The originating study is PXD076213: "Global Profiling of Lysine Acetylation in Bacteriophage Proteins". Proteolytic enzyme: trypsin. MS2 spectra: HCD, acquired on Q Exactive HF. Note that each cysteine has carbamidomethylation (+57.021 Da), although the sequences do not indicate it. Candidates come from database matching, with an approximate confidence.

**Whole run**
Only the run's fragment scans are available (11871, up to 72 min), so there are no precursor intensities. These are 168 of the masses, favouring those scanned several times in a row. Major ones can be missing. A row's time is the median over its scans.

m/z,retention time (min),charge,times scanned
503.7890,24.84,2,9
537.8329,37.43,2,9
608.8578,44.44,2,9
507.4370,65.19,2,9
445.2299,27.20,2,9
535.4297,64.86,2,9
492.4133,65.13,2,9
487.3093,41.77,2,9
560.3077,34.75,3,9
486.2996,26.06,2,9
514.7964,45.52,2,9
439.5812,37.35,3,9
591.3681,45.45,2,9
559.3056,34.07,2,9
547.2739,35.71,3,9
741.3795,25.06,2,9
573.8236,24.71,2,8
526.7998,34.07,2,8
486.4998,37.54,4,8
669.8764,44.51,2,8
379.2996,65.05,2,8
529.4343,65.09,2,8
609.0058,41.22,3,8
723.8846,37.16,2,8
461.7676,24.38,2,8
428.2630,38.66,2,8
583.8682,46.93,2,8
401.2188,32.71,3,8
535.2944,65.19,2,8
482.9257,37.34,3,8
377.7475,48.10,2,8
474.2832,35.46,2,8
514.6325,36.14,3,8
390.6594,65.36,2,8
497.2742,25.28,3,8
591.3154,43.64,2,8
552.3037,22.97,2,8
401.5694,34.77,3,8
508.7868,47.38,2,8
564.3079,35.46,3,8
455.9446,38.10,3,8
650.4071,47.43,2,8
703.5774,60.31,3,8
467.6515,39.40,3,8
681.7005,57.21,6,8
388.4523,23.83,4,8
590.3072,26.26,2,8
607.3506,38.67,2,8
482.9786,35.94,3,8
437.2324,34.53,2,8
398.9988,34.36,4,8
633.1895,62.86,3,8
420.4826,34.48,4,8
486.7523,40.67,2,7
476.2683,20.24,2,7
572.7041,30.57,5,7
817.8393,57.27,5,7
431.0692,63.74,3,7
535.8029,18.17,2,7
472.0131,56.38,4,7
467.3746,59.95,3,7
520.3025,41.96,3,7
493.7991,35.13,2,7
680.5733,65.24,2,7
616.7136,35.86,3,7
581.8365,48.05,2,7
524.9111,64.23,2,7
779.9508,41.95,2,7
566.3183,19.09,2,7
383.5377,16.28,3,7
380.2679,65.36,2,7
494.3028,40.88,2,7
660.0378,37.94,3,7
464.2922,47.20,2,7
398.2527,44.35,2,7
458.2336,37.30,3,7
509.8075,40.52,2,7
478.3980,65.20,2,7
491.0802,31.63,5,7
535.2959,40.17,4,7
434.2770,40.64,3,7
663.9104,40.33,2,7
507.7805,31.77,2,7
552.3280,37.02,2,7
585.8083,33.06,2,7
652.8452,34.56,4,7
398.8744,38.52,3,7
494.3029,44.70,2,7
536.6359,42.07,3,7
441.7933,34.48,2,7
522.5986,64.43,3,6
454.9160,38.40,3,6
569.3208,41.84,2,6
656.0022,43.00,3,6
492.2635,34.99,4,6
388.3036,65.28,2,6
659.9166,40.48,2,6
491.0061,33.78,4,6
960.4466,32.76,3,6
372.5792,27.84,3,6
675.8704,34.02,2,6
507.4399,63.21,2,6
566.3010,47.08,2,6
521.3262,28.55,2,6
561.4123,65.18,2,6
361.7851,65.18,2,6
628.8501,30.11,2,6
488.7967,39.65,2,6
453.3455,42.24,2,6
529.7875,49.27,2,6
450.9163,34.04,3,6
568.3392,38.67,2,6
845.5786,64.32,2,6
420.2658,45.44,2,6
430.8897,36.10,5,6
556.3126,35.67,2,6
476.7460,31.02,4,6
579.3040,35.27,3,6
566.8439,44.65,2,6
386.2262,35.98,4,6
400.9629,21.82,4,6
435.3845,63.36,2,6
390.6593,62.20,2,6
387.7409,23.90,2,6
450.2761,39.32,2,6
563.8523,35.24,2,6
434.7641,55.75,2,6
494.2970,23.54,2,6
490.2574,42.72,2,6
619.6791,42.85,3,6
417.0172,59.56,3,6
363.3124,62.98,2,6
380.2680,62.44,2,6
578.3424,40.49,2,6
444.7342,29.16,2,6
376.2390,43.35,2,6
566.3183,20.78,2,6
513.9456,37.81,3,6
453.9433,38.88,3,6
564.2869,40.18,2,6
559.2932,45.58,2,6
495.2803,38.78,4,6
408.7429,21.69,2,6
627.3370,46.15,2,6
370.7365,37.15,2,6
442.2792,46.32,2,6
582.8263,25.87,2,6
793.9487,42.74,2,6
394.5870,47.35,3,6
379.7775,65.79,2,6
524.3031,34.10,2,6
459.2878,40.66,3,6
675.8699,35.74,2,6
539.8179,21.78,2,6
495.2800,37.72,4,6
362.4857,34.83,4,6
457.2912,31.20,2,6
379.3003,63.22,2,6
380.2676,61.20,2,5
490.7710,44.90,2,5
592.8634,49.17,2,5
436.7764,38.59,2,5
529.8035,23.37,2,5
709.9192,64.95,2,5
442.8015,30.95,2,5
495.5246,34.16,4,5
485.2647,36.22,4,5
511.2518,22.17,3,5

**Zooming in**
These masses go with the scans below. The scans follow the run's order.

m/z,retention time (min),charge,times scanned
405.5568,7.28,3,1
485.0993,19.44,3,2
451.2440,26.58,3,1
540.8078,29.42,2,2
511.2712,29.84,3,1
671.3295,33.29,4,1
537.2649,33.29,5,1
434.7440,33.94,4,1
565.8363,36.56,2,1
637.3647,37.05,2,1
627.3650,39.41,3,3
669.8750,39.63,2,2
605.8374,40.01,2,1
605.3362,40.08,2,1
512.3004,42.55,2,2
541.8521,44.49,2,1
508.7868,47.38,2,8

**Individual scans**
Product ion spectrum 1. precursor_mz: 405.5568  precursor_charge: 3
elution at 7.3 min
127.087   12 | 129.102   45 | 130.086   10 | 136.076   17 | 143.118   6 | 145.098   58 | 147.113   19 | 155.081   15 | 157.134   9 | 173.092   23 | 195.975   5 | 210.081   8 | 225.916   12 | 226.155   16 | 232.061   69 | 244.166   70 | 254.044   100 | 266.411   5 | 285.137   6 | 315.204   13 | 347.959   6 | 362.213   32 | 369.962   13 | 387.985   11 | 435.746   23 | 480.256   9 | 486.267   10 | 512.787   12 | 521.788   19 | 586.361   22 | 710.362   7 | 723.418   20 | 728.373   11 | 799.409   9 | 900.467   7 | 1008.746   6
Proposed sequence: ATATFHGTLAPK - high, 99%
Assignments: {"y1-18": 129.102, "y1-17": 130.086, "a2": 145.098, "y1": 147.113, "b2-18": 155.081, "b2": 173.092, "y2-18": 226.155, "y2": 244.166, "int. FH": 285.137, "y3": 315.204, "y7^2": 362.213, "y8^2": 435.746, "y9^2": 486.267, "y10-18^2": 512.787, "y10^2": 521.788, "y6": 586.361, "y7": 723.418, "b9": 900.467}

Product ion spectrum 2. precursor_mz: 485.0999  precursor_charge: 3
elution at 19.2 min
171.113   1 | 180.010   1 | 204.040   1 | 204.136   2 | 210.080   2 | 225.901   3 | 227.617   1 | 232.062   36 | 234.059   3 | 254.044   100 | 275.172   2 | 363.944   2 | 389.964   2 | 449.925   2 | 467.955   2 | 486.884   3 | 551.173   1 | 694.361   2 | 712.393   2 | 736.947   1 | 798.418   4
Proposed sequence: no confident match

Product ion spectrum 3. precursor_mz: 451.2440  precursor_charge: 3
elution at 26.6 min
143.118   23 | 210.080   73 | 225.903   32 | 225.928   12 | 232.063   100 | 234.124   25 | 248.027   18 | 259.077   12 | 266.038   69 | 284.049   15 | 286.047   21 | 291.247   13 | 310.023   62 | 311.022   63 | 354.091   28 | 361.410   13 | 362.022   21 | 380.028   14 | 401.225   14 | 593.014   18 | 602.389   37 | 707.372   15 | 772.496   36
Proposed sequence: unassigned

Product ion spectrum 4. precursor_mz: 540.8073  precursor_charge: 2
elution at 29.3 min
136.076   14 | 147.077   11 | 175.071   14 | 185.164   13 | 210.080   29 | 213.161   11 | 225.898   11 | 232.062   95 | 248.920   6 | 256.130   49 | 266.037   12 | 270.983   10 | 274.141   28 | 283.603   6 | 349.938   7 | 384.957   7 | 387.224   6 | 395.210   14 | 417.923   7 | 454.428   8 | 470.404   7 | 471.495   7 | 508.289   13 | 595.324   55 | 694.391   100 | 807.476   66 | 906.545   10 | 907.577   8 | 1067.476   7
Proposed sequence: SSVIVSLGYR - high, 99%
Assignments: {"imm Y": 136.076, "a2": 147.077, "b2": 175.071, "int. VI-28": 185.164, "int. VI": 213.161, "b3-18": 256.130, "b3": 274.141, "b4": 387.224, "y3": 395.210, "y4": 508.289, "y5": 595.324, "y6": 694.391, "y7": 807.476, "y8": 906.545}

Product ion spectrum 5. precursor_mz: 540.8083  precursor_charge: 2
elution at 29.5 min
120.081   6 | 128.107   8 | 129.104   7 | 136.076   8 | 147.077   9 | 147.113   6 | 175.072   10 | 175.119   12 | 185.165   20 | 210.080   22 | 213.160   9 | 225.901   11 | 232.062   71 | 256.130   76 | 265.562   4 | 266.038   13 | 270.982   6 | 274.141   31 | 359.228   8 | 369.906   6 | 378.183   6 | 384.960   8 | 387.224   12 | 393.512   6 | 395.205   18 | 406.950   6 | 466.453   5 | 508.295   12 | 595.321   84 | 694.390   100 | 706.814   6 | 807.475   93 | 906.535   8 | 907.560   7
The same precursor as scan 4 and at about the same time. Shared peaks include scan 4's b2, b3, b4, y3, y5, y6, y7 and y8.
Proposed sequence: SSVIVSLGYR - high, 99%
Assignments: {"imm Y": 136.076, "a2": 147.077, "b2": 175.072, "y1": 175.119, "int. VI-28": 185.165, "int. VI": 213.160, "b3-18": 256.130, "b3": 274.141, "a4": 359.228, "b4": 387.224, "y3": 395.205, "y5": 595.321, "y6": 694.390, "y7": 807.475, "y8": 906.535}

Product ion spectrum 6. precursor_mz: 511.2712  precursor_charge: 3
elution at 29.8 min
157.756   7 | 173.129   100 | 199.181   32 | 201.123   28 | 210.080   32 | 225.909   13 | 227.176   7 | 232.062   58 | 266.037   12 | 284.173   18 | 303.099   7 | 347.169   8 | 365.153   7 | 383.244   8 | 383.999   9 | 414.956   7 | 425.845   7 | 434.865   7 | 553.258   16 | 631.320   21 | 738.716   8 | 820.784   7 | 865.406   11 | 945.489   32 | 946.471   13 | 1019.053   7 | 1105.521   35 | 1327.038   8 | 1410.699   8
Proposed sequence: SIIICGDYNIVHK - fairly high, 90%
Assignments: {"a2": 173.129, "int. II-28": 199.181, "b2": 201.123, "int. II": 227.176, "y2": 284.173, "y3": 383.244, "y9^2": 553.258, "y8": 945.489, "y9": 1105.521}

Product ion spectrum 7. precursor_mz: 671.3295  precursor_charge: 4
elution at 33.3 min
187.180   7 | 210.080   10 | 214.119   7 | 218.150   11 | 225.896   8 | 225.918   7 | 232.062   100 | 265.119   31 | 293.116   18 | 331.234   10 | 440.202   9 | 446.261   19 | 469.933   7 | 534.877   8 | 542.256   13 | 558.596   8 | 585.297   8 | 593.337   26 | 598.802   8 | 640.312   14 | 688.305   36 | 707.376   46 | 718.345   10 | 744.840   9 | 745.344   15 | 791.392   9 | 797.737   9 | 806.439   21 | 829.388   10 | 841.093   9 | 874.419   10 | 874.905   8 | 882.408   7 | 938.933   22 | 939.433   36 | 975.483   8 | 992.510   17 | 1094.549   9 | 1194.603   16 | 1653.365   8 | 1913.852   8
Proposed sequence: YEDTVHHLADHGITTGEVNFDLAK - high, 99%
Assignments: {"int. VN": 214.119, "y2": 218.150, "a2": 265.119, "b2": 293.116, "y3": 331.234, "b11^3": 440.202, "y4": 446.261, "y5": 593.337, "b12^2": 688.305, "y6": 707.376, "b13^2": 744.840, "b13^2 13C": 745.344, "y7": 806.439, "b16^2": 874.419, "b17^2": 938.933, "b17^2 13C": 939.433, "y9-17": 975.483, "y9": 992.510, "y11": 1194.603}

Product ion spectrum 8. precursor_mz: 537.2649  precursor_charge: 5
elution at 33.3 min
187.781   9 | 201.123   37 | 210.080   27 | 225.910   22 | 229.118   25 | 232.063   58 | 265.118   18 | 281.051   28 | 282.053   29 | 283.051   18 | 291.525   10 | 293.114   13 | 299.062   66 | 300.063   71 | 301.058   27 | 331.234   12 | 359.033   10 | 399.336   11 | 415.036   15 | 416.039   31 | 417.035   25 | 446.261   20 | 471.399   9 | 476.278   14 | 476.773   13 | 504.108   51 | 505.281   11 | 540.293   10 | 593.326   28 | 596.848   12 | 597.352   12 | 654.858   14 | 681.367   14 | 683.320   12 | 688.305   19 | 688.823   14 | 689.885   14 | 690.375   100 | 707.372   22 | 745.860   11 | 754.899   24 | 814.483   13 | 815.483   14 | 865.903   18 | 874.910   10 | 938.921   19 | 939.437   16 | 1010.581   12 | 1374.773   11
Same neutral mass as scan 7, in a different charge state and at about the same time. The peaks in common include that scan's b2, b12^2, b17^2, y3, y4, y5 and y6.
Proposed sequence: YEDTVHHLADHGITTGEVNFDLAK - fairly high, 90%
Assignments: {"y2-17": 201.123, "a2": 265.118, "b2": 293.114, "y3": 331.234, "y4": 446.261, "y5": 593.326, "b12^2": 688.305, "y6": 707.372, "b17^2": 938.921}

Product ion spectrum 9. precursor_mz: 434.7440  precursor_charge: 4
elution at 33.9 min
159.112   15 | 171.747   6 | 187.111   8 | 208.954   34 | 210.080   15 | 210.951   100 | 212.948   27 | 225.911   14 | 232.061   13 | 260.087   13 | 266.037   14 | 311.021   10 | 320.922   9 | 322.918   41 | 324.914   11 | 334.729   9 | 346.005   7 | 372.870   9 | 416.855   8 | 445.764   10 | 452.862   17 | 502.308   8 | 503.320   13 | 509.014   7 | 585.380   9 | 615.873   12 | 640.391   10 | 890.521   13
Proposed sequence: VSGDFNLIHIHAITAK - fairly high, 90%
Assignments: {"a2": 159.112, "b2": 187.111, "y8^2": 445.764, "y9^2": 502.308, "y5": 503.320, "y11^2": 615.873, "y8": 890.521}

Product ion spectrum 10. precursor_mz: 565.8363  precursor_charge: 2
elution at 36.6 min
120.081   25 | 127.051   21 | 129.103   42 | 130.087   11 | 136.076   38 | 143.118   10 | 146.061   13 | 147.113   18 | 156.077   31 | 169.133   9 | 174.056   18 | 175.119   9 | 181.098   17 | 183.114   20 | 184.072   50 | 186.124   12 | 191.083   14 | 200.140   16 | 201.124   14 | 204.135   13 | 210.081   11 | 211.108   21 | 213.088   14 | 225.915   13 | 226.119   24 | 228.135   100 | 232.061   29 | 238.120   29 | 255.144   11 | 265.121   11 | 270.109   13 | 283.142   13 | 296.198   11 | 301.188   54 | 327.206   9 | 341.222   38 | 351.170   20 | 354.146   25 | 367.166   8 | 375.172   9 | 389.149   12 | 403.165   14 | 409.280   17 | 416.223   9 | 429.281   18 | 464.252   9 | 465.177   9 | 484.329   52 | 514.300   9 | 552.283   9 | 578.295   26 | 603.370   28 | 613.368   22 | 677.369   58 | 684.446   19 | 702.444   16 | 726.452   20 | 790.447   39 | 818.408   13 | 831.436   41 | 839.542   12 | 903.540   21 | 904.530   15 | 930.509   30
Proposed sequence: LNLLVNIM(+15.99)GK - high, 99%
Assignments: {"y1-18": 129.103, "y1-17": 130.087, "y1": 147.113, "y2-18": 186.124, "a2": 200.140, "y2": 204.135, "b2-17": 211.108, "b2": 228.135, "int. LVN": 327.206, "b3": 341.222, "y3": 351.170, "int. NIM(+15.99)": 375.172, "y4": 464.252, "y5-64": 514.300, "y5": 578.295, "y6-64": 613.368, "y6": 677.369, "y7-64": 726.452, "y7": 790.447, "y8-64": 839.542, "y8": 903.540}

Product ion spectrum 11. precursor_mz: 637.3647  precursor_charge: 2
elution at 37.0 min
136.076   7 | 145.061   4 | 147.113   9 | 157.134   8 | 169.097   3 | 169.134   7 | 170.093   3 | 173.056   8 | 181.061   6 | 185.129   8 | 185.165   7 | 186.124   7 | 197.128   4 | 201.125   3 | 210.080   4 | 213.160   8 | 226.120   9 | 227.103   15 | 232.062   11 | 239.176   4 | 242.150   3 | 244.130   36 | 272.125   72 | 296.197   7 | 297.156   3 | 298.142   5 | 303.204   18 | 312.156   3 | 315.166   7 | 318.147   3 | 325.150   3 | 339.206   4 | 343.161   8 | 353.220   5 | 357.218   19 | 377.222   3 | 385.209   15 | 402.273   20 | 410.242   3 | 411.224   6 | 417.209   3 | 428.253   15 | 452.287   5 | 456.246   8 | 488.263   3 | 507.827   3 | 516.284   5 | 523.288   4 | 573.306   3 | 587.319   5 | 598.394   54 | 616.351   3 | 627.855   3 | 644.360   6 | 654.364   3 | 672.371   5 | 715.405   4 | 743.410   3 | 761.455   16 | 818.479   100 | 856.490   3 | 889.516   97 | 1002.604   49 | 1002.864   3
Proposed sequence: N(+0.98)GVLAGYPVVGVK - high, 98%
Assignments: {"imm Y": 136.076, "a2": 145.061, "y1": 147.113, "int. LA-28": 157.134, "int. PV-28": 169.134, "b2": 173.056, "int. LA": 185.129, "int. VL-28": 185.165, "int. PV": 197.128, "int. VL": 213.160, "int. LAG": 242.150, "a3": 244.130, "b3": 272.125, "int. PVV": 296.197, "y3": 303.204, "int. GYP": 318.147, "int. PVVG": 353.220, "b4": 385.209, "y4": 402.273, "a5": 428.253, "int. PVVGV": 452.287, "b5": 456.246, "y6": 598.394, "y7": 761.455, "y8": 818.479, "y9": 889.516, "y10": 1002.604}

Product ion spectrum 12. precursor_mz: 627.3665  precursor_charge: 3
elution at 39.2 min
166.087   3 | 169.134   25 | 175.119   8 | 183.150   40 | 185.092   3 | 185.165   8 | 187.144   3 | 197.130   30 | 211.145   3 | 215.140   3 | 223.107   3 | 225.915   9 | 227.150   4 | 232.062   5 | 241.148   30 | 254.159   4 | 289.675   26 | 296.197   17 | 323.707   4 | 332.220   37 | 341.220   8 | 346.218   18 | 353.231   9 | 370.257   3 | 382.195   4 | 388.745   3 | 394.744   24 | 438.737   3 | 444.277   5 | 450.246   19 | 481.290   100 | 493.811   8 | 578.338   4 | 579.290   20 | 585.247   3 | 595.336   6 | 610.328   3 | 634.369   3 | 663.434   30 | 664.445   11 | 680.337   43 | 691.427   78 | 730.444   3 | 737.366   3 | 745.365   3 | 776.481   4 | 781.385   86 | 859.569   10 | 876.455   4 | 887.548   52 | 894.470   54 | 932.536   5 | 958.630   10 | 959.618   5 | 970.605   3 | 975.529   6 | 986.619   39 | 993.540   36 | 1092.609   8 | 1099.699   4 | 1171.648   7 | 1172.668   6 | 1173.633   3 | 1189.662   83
Proposed sequence: RPVQPIPVVLTTEFQR - high, 99%
Assignments: {"int. PV-28": 169.134, "y1": 175.119, "int. PI-28": 183.150, "int. LT-28": 187.144, "int. PV": 197.130, "int. PI": 211.145, "int. LT": 215.140, "b4^2": 241.148, "b2": 254.159, "b5^2": 289.675, "int. PVV": 296.197, "b6^2": 346.218, "b3": 353.231, "y6-18^2": 382.195, "b7^2": 394.744, "y7-18^2": 438.737, "b8^2": 444.277, "y3": 450.246, "b4": 481.290, "b9^2": 493.811, "b5": 578.338, "y4": 579.290, "y10^2": 595.336, "a6": 663.434, "y5": 680.337, "b6": 691.427, "y6": 781.385, "y7-18": 876.455, "b8": 887.548, "y7": 894.470, "y8-18": 975.529, "b9": 986.619, "y8": 993.540, "y9": 1092.609, "b10": 1099.699, "y10-18": 1171.648, "y10": 1189.662}

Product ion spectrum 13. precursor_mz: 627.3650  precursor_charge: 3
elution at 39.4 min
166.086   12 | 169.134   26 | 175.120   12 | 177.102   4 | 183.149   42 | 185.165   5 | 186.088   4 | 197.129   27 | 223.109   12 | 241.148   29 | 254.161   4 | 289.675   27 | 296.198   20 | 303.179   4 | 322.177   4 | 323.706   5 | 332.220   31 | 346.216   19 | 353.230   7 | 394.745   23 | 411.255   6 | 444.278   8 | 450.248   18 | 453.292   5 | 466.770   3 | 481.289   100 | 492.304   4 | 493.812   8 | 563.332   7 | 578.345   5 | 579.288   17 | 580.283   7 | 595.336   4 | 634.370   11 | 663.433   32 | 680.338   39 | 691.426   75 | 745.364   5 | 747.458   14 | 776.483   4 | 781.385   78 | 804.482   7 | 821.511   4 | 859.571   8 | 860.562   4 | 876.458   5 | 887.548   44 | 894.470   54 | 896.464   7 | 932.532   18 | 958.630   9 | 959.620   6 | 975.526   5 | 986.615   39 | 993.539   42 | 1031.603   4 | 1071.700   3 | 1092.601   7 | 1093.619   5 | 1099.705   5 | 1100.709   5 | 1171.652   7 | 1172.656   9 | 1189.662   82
Same precursor as scan 12 and at about the same time. Recurring here: that scan's y4, y5, y6, y7, y8, y9, y10 and y10^2.
Proposed sequence: RPVQPIPVVLTTEFQR - high, 99%
Assignments: {"int. PV-28": 169.134, "y1": 175.120, "int. PV": 197.129, "b4^2": 241.148, "b2": 254.161, "b5^2": 289.675, "int. PVV": 296.198, "y2": 303.179, "b6^2": 346.216, "b3": 353.230, "b7^2": 394.745, "b8^2": 444.278, "y3": 450.248, "a4": 453.292, "b4": 481.289, "b9^2": 493.812, "b5": 578.345, "y4": 579.288, "y10^2": 595.336, "a6": 663.433, "y5": 680.338, "b6": 691.426, "y6": 781.385, "y7-18": 876.458, "b8": 887.548, "y7": 894.470, "y8-18": 975.526, "b9": 986.615, "y8": 993.539, "a10": 1071.700, "y9": 1092.601, "b10": 1099.705, "b10 13C": 1100.709, "y10-18": 1171.652, "y10-18 13C": 1172.656, "y10": 1189.662}

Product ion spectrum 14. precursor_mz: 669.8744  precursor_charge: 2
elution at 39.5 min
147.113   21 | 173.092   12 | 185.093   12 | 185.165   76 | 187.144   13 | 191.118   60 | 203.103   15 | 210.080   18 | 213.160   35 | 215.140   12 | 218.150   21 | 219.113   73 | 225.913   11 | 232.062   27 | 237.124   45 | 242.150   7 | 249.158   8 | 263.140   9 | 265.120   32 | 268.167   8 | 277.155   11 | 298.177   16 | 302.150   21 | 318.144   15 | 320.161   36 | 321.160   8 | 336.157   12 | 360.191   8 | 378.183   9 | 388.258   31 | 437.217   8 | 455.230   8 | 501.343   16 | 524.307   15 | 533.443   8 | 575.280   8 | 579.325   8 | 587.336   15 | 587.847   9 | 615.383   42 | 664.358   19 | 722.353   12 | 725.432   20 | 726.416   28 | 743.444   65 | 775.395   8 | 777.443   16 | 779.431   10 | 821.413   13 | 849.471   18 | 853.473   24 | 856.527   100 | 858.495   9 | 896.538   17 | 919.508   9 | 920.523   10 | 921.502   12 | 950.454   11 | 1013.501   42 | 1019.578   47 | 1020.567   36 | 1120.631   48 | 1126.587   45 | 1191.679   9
Proposed sequence: FATYLQNLGLAK - high, 99%
Assignments: {"y1": 147.113, "int. AT": 173.092, "a2": 191.118, "y2": 218.150, "b2": 219.113, "int. TY-28": 237.124, "int. LQ": 242.150, "int. TY": 265.120, "int. YL": 277.155, "b3-18": 302.150, "int. ATY-18": 318.144, "b3": 320.161, "int. ATY": 336.157, "y4": 388.258, "y5": 501.343, "y11-18^2": 587.336, "y6": 615.383, "y7-17": 726.416, "y7": 743.444, "y8": 856.527, "y9": 1019.578, "y10": 1120.631, "y11": 1191.679}

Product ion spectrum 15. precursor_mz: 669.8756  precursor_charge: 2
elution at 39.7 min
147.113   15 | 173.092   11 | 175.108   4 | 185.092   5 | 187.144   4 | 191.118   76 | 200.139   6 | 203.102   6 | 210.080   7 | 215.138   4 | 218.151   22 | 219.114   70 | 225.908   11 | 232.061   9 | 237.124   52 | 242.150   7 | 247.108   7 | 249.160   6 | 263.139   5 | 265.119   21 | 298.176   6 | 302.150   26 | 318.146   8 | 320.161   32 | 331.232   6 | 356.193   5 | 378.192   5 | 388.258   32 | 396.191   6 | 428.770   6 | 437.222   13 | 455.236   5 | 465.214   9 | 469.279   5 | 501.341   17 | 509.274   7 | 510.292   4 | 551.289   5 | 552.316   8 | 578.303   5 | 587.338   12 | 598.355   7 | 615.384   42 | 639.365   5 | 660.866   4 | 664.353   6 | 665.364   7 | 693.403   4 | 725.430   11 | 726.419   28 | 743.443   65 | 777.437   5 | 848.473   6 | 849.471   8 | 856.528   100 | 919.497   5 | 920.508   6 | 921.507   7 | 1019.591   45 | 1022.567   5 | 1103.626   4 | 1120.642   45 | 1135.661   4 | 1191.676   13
The same precursor as scan 14 and at about the same time. The peaks in common include scan 14's y4, y5, y6, y7, y8, y9, y10 and y11.
Proposed sequence: FATYLQNLGLAK - high, 99%
Assignments: {"y1": 147.113, "int. AT": 173.092, "a2": 191.118, "y2-18": 200.139, "y2": 218.151, "b2": 219.114, "int. TY-28": 237.124, "int. LQ": 242.150, "int. TY-18": 247.108, "int. TY": 265.119, "b3-18": 302.150, "b3": 320.161, "y3": 331.232, "int. LQN": 356.193, "y4": 388.258, "y8^2": 428.770, "b4-18": 465.214, "int. LQNL": 469.279, "y5": 501.341, "y10-17^2": 552.316, "b5-18": 578.303, "y11-18^2": 587.338, "y6-17": 598.355, "y6": 615.384, "p-18^2": 660.866, "y7-17": 726.419, "y7": 743.443, "y8": 856.528, "y9": 1019.591, "y10": 1120.642, "y11": 1191.676}

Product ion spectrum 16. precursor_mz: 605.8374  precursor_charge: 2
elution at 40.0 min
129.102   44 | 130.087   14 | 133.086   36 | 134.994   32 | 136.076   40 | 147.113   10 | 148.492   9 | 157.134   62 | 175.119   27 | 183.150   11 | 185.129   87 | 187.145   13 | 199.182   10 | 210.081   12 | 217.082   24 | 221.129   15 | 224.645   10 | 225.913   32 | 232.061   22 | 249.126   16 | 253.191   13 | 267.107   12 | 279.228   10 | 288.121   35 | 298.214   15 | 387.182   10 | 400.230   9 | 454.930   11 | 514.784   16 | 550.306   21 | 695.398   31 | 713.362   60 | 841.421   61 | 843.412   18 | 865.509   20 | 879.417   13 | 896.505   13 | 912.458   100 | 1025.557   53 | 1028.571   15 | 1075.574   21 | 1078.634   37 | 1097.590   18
Proposed sequence: LALAQYFVER as its M+1 isotope - high, 99%
Assignments: {"imm Y": 136.076, "a2": 157.134, "y1": 175.119, "b2": 185.129, "b3": 298.214, "y4": 550.306, "y5": 713.362, "y6": 841.421, "y7": 912.458}

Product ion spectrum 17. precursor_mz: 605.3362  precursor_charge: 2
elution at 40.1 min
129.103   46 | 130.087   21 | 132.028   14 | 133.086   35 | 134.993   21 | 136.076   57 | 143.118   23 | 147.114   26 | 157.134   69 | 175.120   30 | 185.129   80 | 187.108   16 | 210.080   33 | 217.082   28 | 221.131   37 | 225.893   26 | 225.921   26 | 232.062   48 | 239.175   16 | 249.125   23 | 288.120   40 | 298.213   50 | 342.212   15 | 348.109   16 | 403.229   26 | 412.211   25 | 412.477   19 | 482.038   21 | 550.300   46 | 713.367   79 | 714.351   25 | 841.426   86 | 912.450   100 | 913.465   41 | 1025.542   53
Proposed sequence: LALAQYFVER - high, 99%
Assignments: {"imm Y": 136.076, "a2": 157.134, "y1": 175.120, "b2": 185.129, "b3": 298.213, "y3": 403.229, "y6-18^2": 412.211, "y4": 550.300, "y5": 713.367, "y6": 841.426, "y7": 912.450, "y8": 1025.542}

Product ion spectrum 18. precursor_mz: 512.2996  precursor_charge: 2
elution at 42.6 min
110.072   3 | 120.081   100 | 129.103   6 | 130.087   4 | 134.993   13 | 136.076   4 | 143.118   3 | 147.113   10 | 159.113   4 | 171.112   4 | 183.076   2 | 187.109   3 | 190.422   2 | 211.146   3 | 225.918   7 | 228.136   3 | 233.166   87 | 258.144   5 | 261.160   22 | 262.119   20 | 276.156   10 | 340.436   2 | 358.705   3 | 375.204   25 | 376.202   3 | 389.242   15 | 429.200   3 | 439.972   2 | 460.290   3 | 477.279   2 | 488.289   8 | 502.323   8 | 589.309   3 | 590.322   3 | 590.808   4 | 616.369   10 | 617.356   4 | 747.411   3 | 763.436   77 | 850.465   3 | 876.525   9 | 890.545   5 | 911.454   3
Proposed sequence: FIFNIIEK - high, 99%
Assignments: {"imm F": 120.081, "y1-18": 129.103, "y1-17": 130.087, "y1": 147.113, "int. NI": 228.136, "a2": 233.166, "y2-18": 258.144, "b2": 261.160, "int. FN": 262.119, "y2": 276.156, "int. IFN": 375.204, "y3": 389.242, "int. IFNI": 488.289, "y4": 502.323, "y5": 616.369, "y6": 763.436, "y7": 876.525}

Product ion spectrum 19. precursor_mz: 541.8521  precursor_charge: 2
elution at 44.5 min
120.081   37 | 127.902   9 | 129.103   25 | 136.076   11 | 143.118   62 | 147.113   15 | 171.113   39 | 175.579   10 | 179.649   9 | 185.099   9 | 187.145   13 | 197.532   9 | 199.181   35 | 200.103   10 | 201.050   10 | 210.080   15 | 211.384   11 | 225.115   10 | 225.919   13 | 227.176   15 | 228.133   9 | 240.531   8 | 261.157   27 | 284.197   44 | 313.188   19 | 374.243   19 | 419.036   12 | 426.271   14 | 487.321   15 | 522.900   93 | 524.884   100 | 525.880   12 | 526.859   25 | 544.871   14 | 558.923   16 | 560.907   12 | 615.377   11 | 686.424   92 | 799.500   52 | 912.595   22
Proposed sequence: GLLIAQILNK - high, 99%
Assignments: {"y1-18": 129.103, "a2": 143.118, "y1": 147.113, "b2": 171.113, "int. LL-28": 199.181, "int. AQ": 200.103, "int. LL": 227.176, "y2": 261.157, "b3": 284.197, "int. IAQ": 313.188, "y3": 374.243, "int. LIAQ": 426.271, "y4": 487.321, "y5": 615.377, "y6": 686.424, "y7": 799.500, "y8": 912.595}

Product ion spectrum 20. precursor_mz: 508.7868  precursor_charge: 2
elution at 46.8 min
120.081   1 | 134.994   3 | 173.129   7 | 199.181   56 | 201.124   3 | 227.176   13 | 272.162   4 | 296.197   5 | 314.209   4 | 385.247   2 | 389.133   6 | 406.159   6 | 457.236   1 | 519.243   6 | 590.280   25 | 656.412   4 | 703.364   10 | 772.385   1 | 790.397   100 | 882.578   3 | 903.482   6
Proposed sequence: LLSNAEEIK - medium, 75%; alternatively none of these - very low, 25%
Assignments: {"int. LS-28": 173.129, "a2": 199.181, "int. LS": 201.124, "b2": 227.176, "b3-18": 296.197, "b3": 314.209, "y6": 703.364, "y7-18": 772.385, "y7": 790.397, "y8": 903.482}

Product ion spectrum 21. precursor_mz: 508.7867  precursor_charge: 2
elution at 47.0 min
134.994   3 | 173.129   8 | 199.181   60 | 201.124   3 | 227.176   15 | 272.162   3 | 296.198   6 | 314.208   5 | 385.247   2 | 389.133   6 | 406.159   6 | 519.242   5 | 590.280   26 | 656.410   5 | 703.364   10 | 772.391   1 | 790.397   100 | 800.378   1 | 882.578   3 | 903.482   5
Proposed sequence: LLSNAEEIK - medium, 75%; alternatively none of these - very low, 25%
Assignments: {"int. LS-28": 173.129, "a2": 199.181, "int. LS": 201.124, "b2": 227.176, "b3-18": 296.198, "b3": 314.208, "y6": 703.364, "y7-18": 772.391, "y7": 790.397, "y8": 903.482}

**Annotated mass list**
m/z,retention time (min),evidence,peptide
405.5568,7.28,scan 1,ATATFHGTLAPK
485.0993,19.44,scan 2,unknown
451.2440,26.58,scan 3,unknown
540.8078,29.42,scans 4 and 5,SSVIVSLGYR
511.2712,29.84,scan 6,SIIICGDYNIVHK
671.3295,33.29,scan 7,YEDTVHHLADHGITTGEVNFDLAK
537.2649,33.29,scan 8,YEDTVHHLADHGITTGEVNFDLAK
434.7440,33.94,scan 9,VSGDFNLIHIHAITAK
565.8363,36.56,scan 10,LNLLVNIM(+15.99)GK
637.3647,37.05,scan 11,N(+0.98)GVLAGYPVVGVK
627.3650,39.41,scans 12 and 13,RPVQPIPVVLTTEFQR
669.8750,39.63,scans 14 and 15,FATYLQNLGLAK
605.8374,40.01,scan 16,LALAQYFVER as its M+1 isotope
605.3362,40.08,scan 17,LALAQYFVER
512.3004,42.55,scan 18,FIFNIIEK
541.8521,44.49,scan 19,GLLIAQILNK
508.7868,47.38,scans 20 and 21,LLSNAEEIK (uncertain)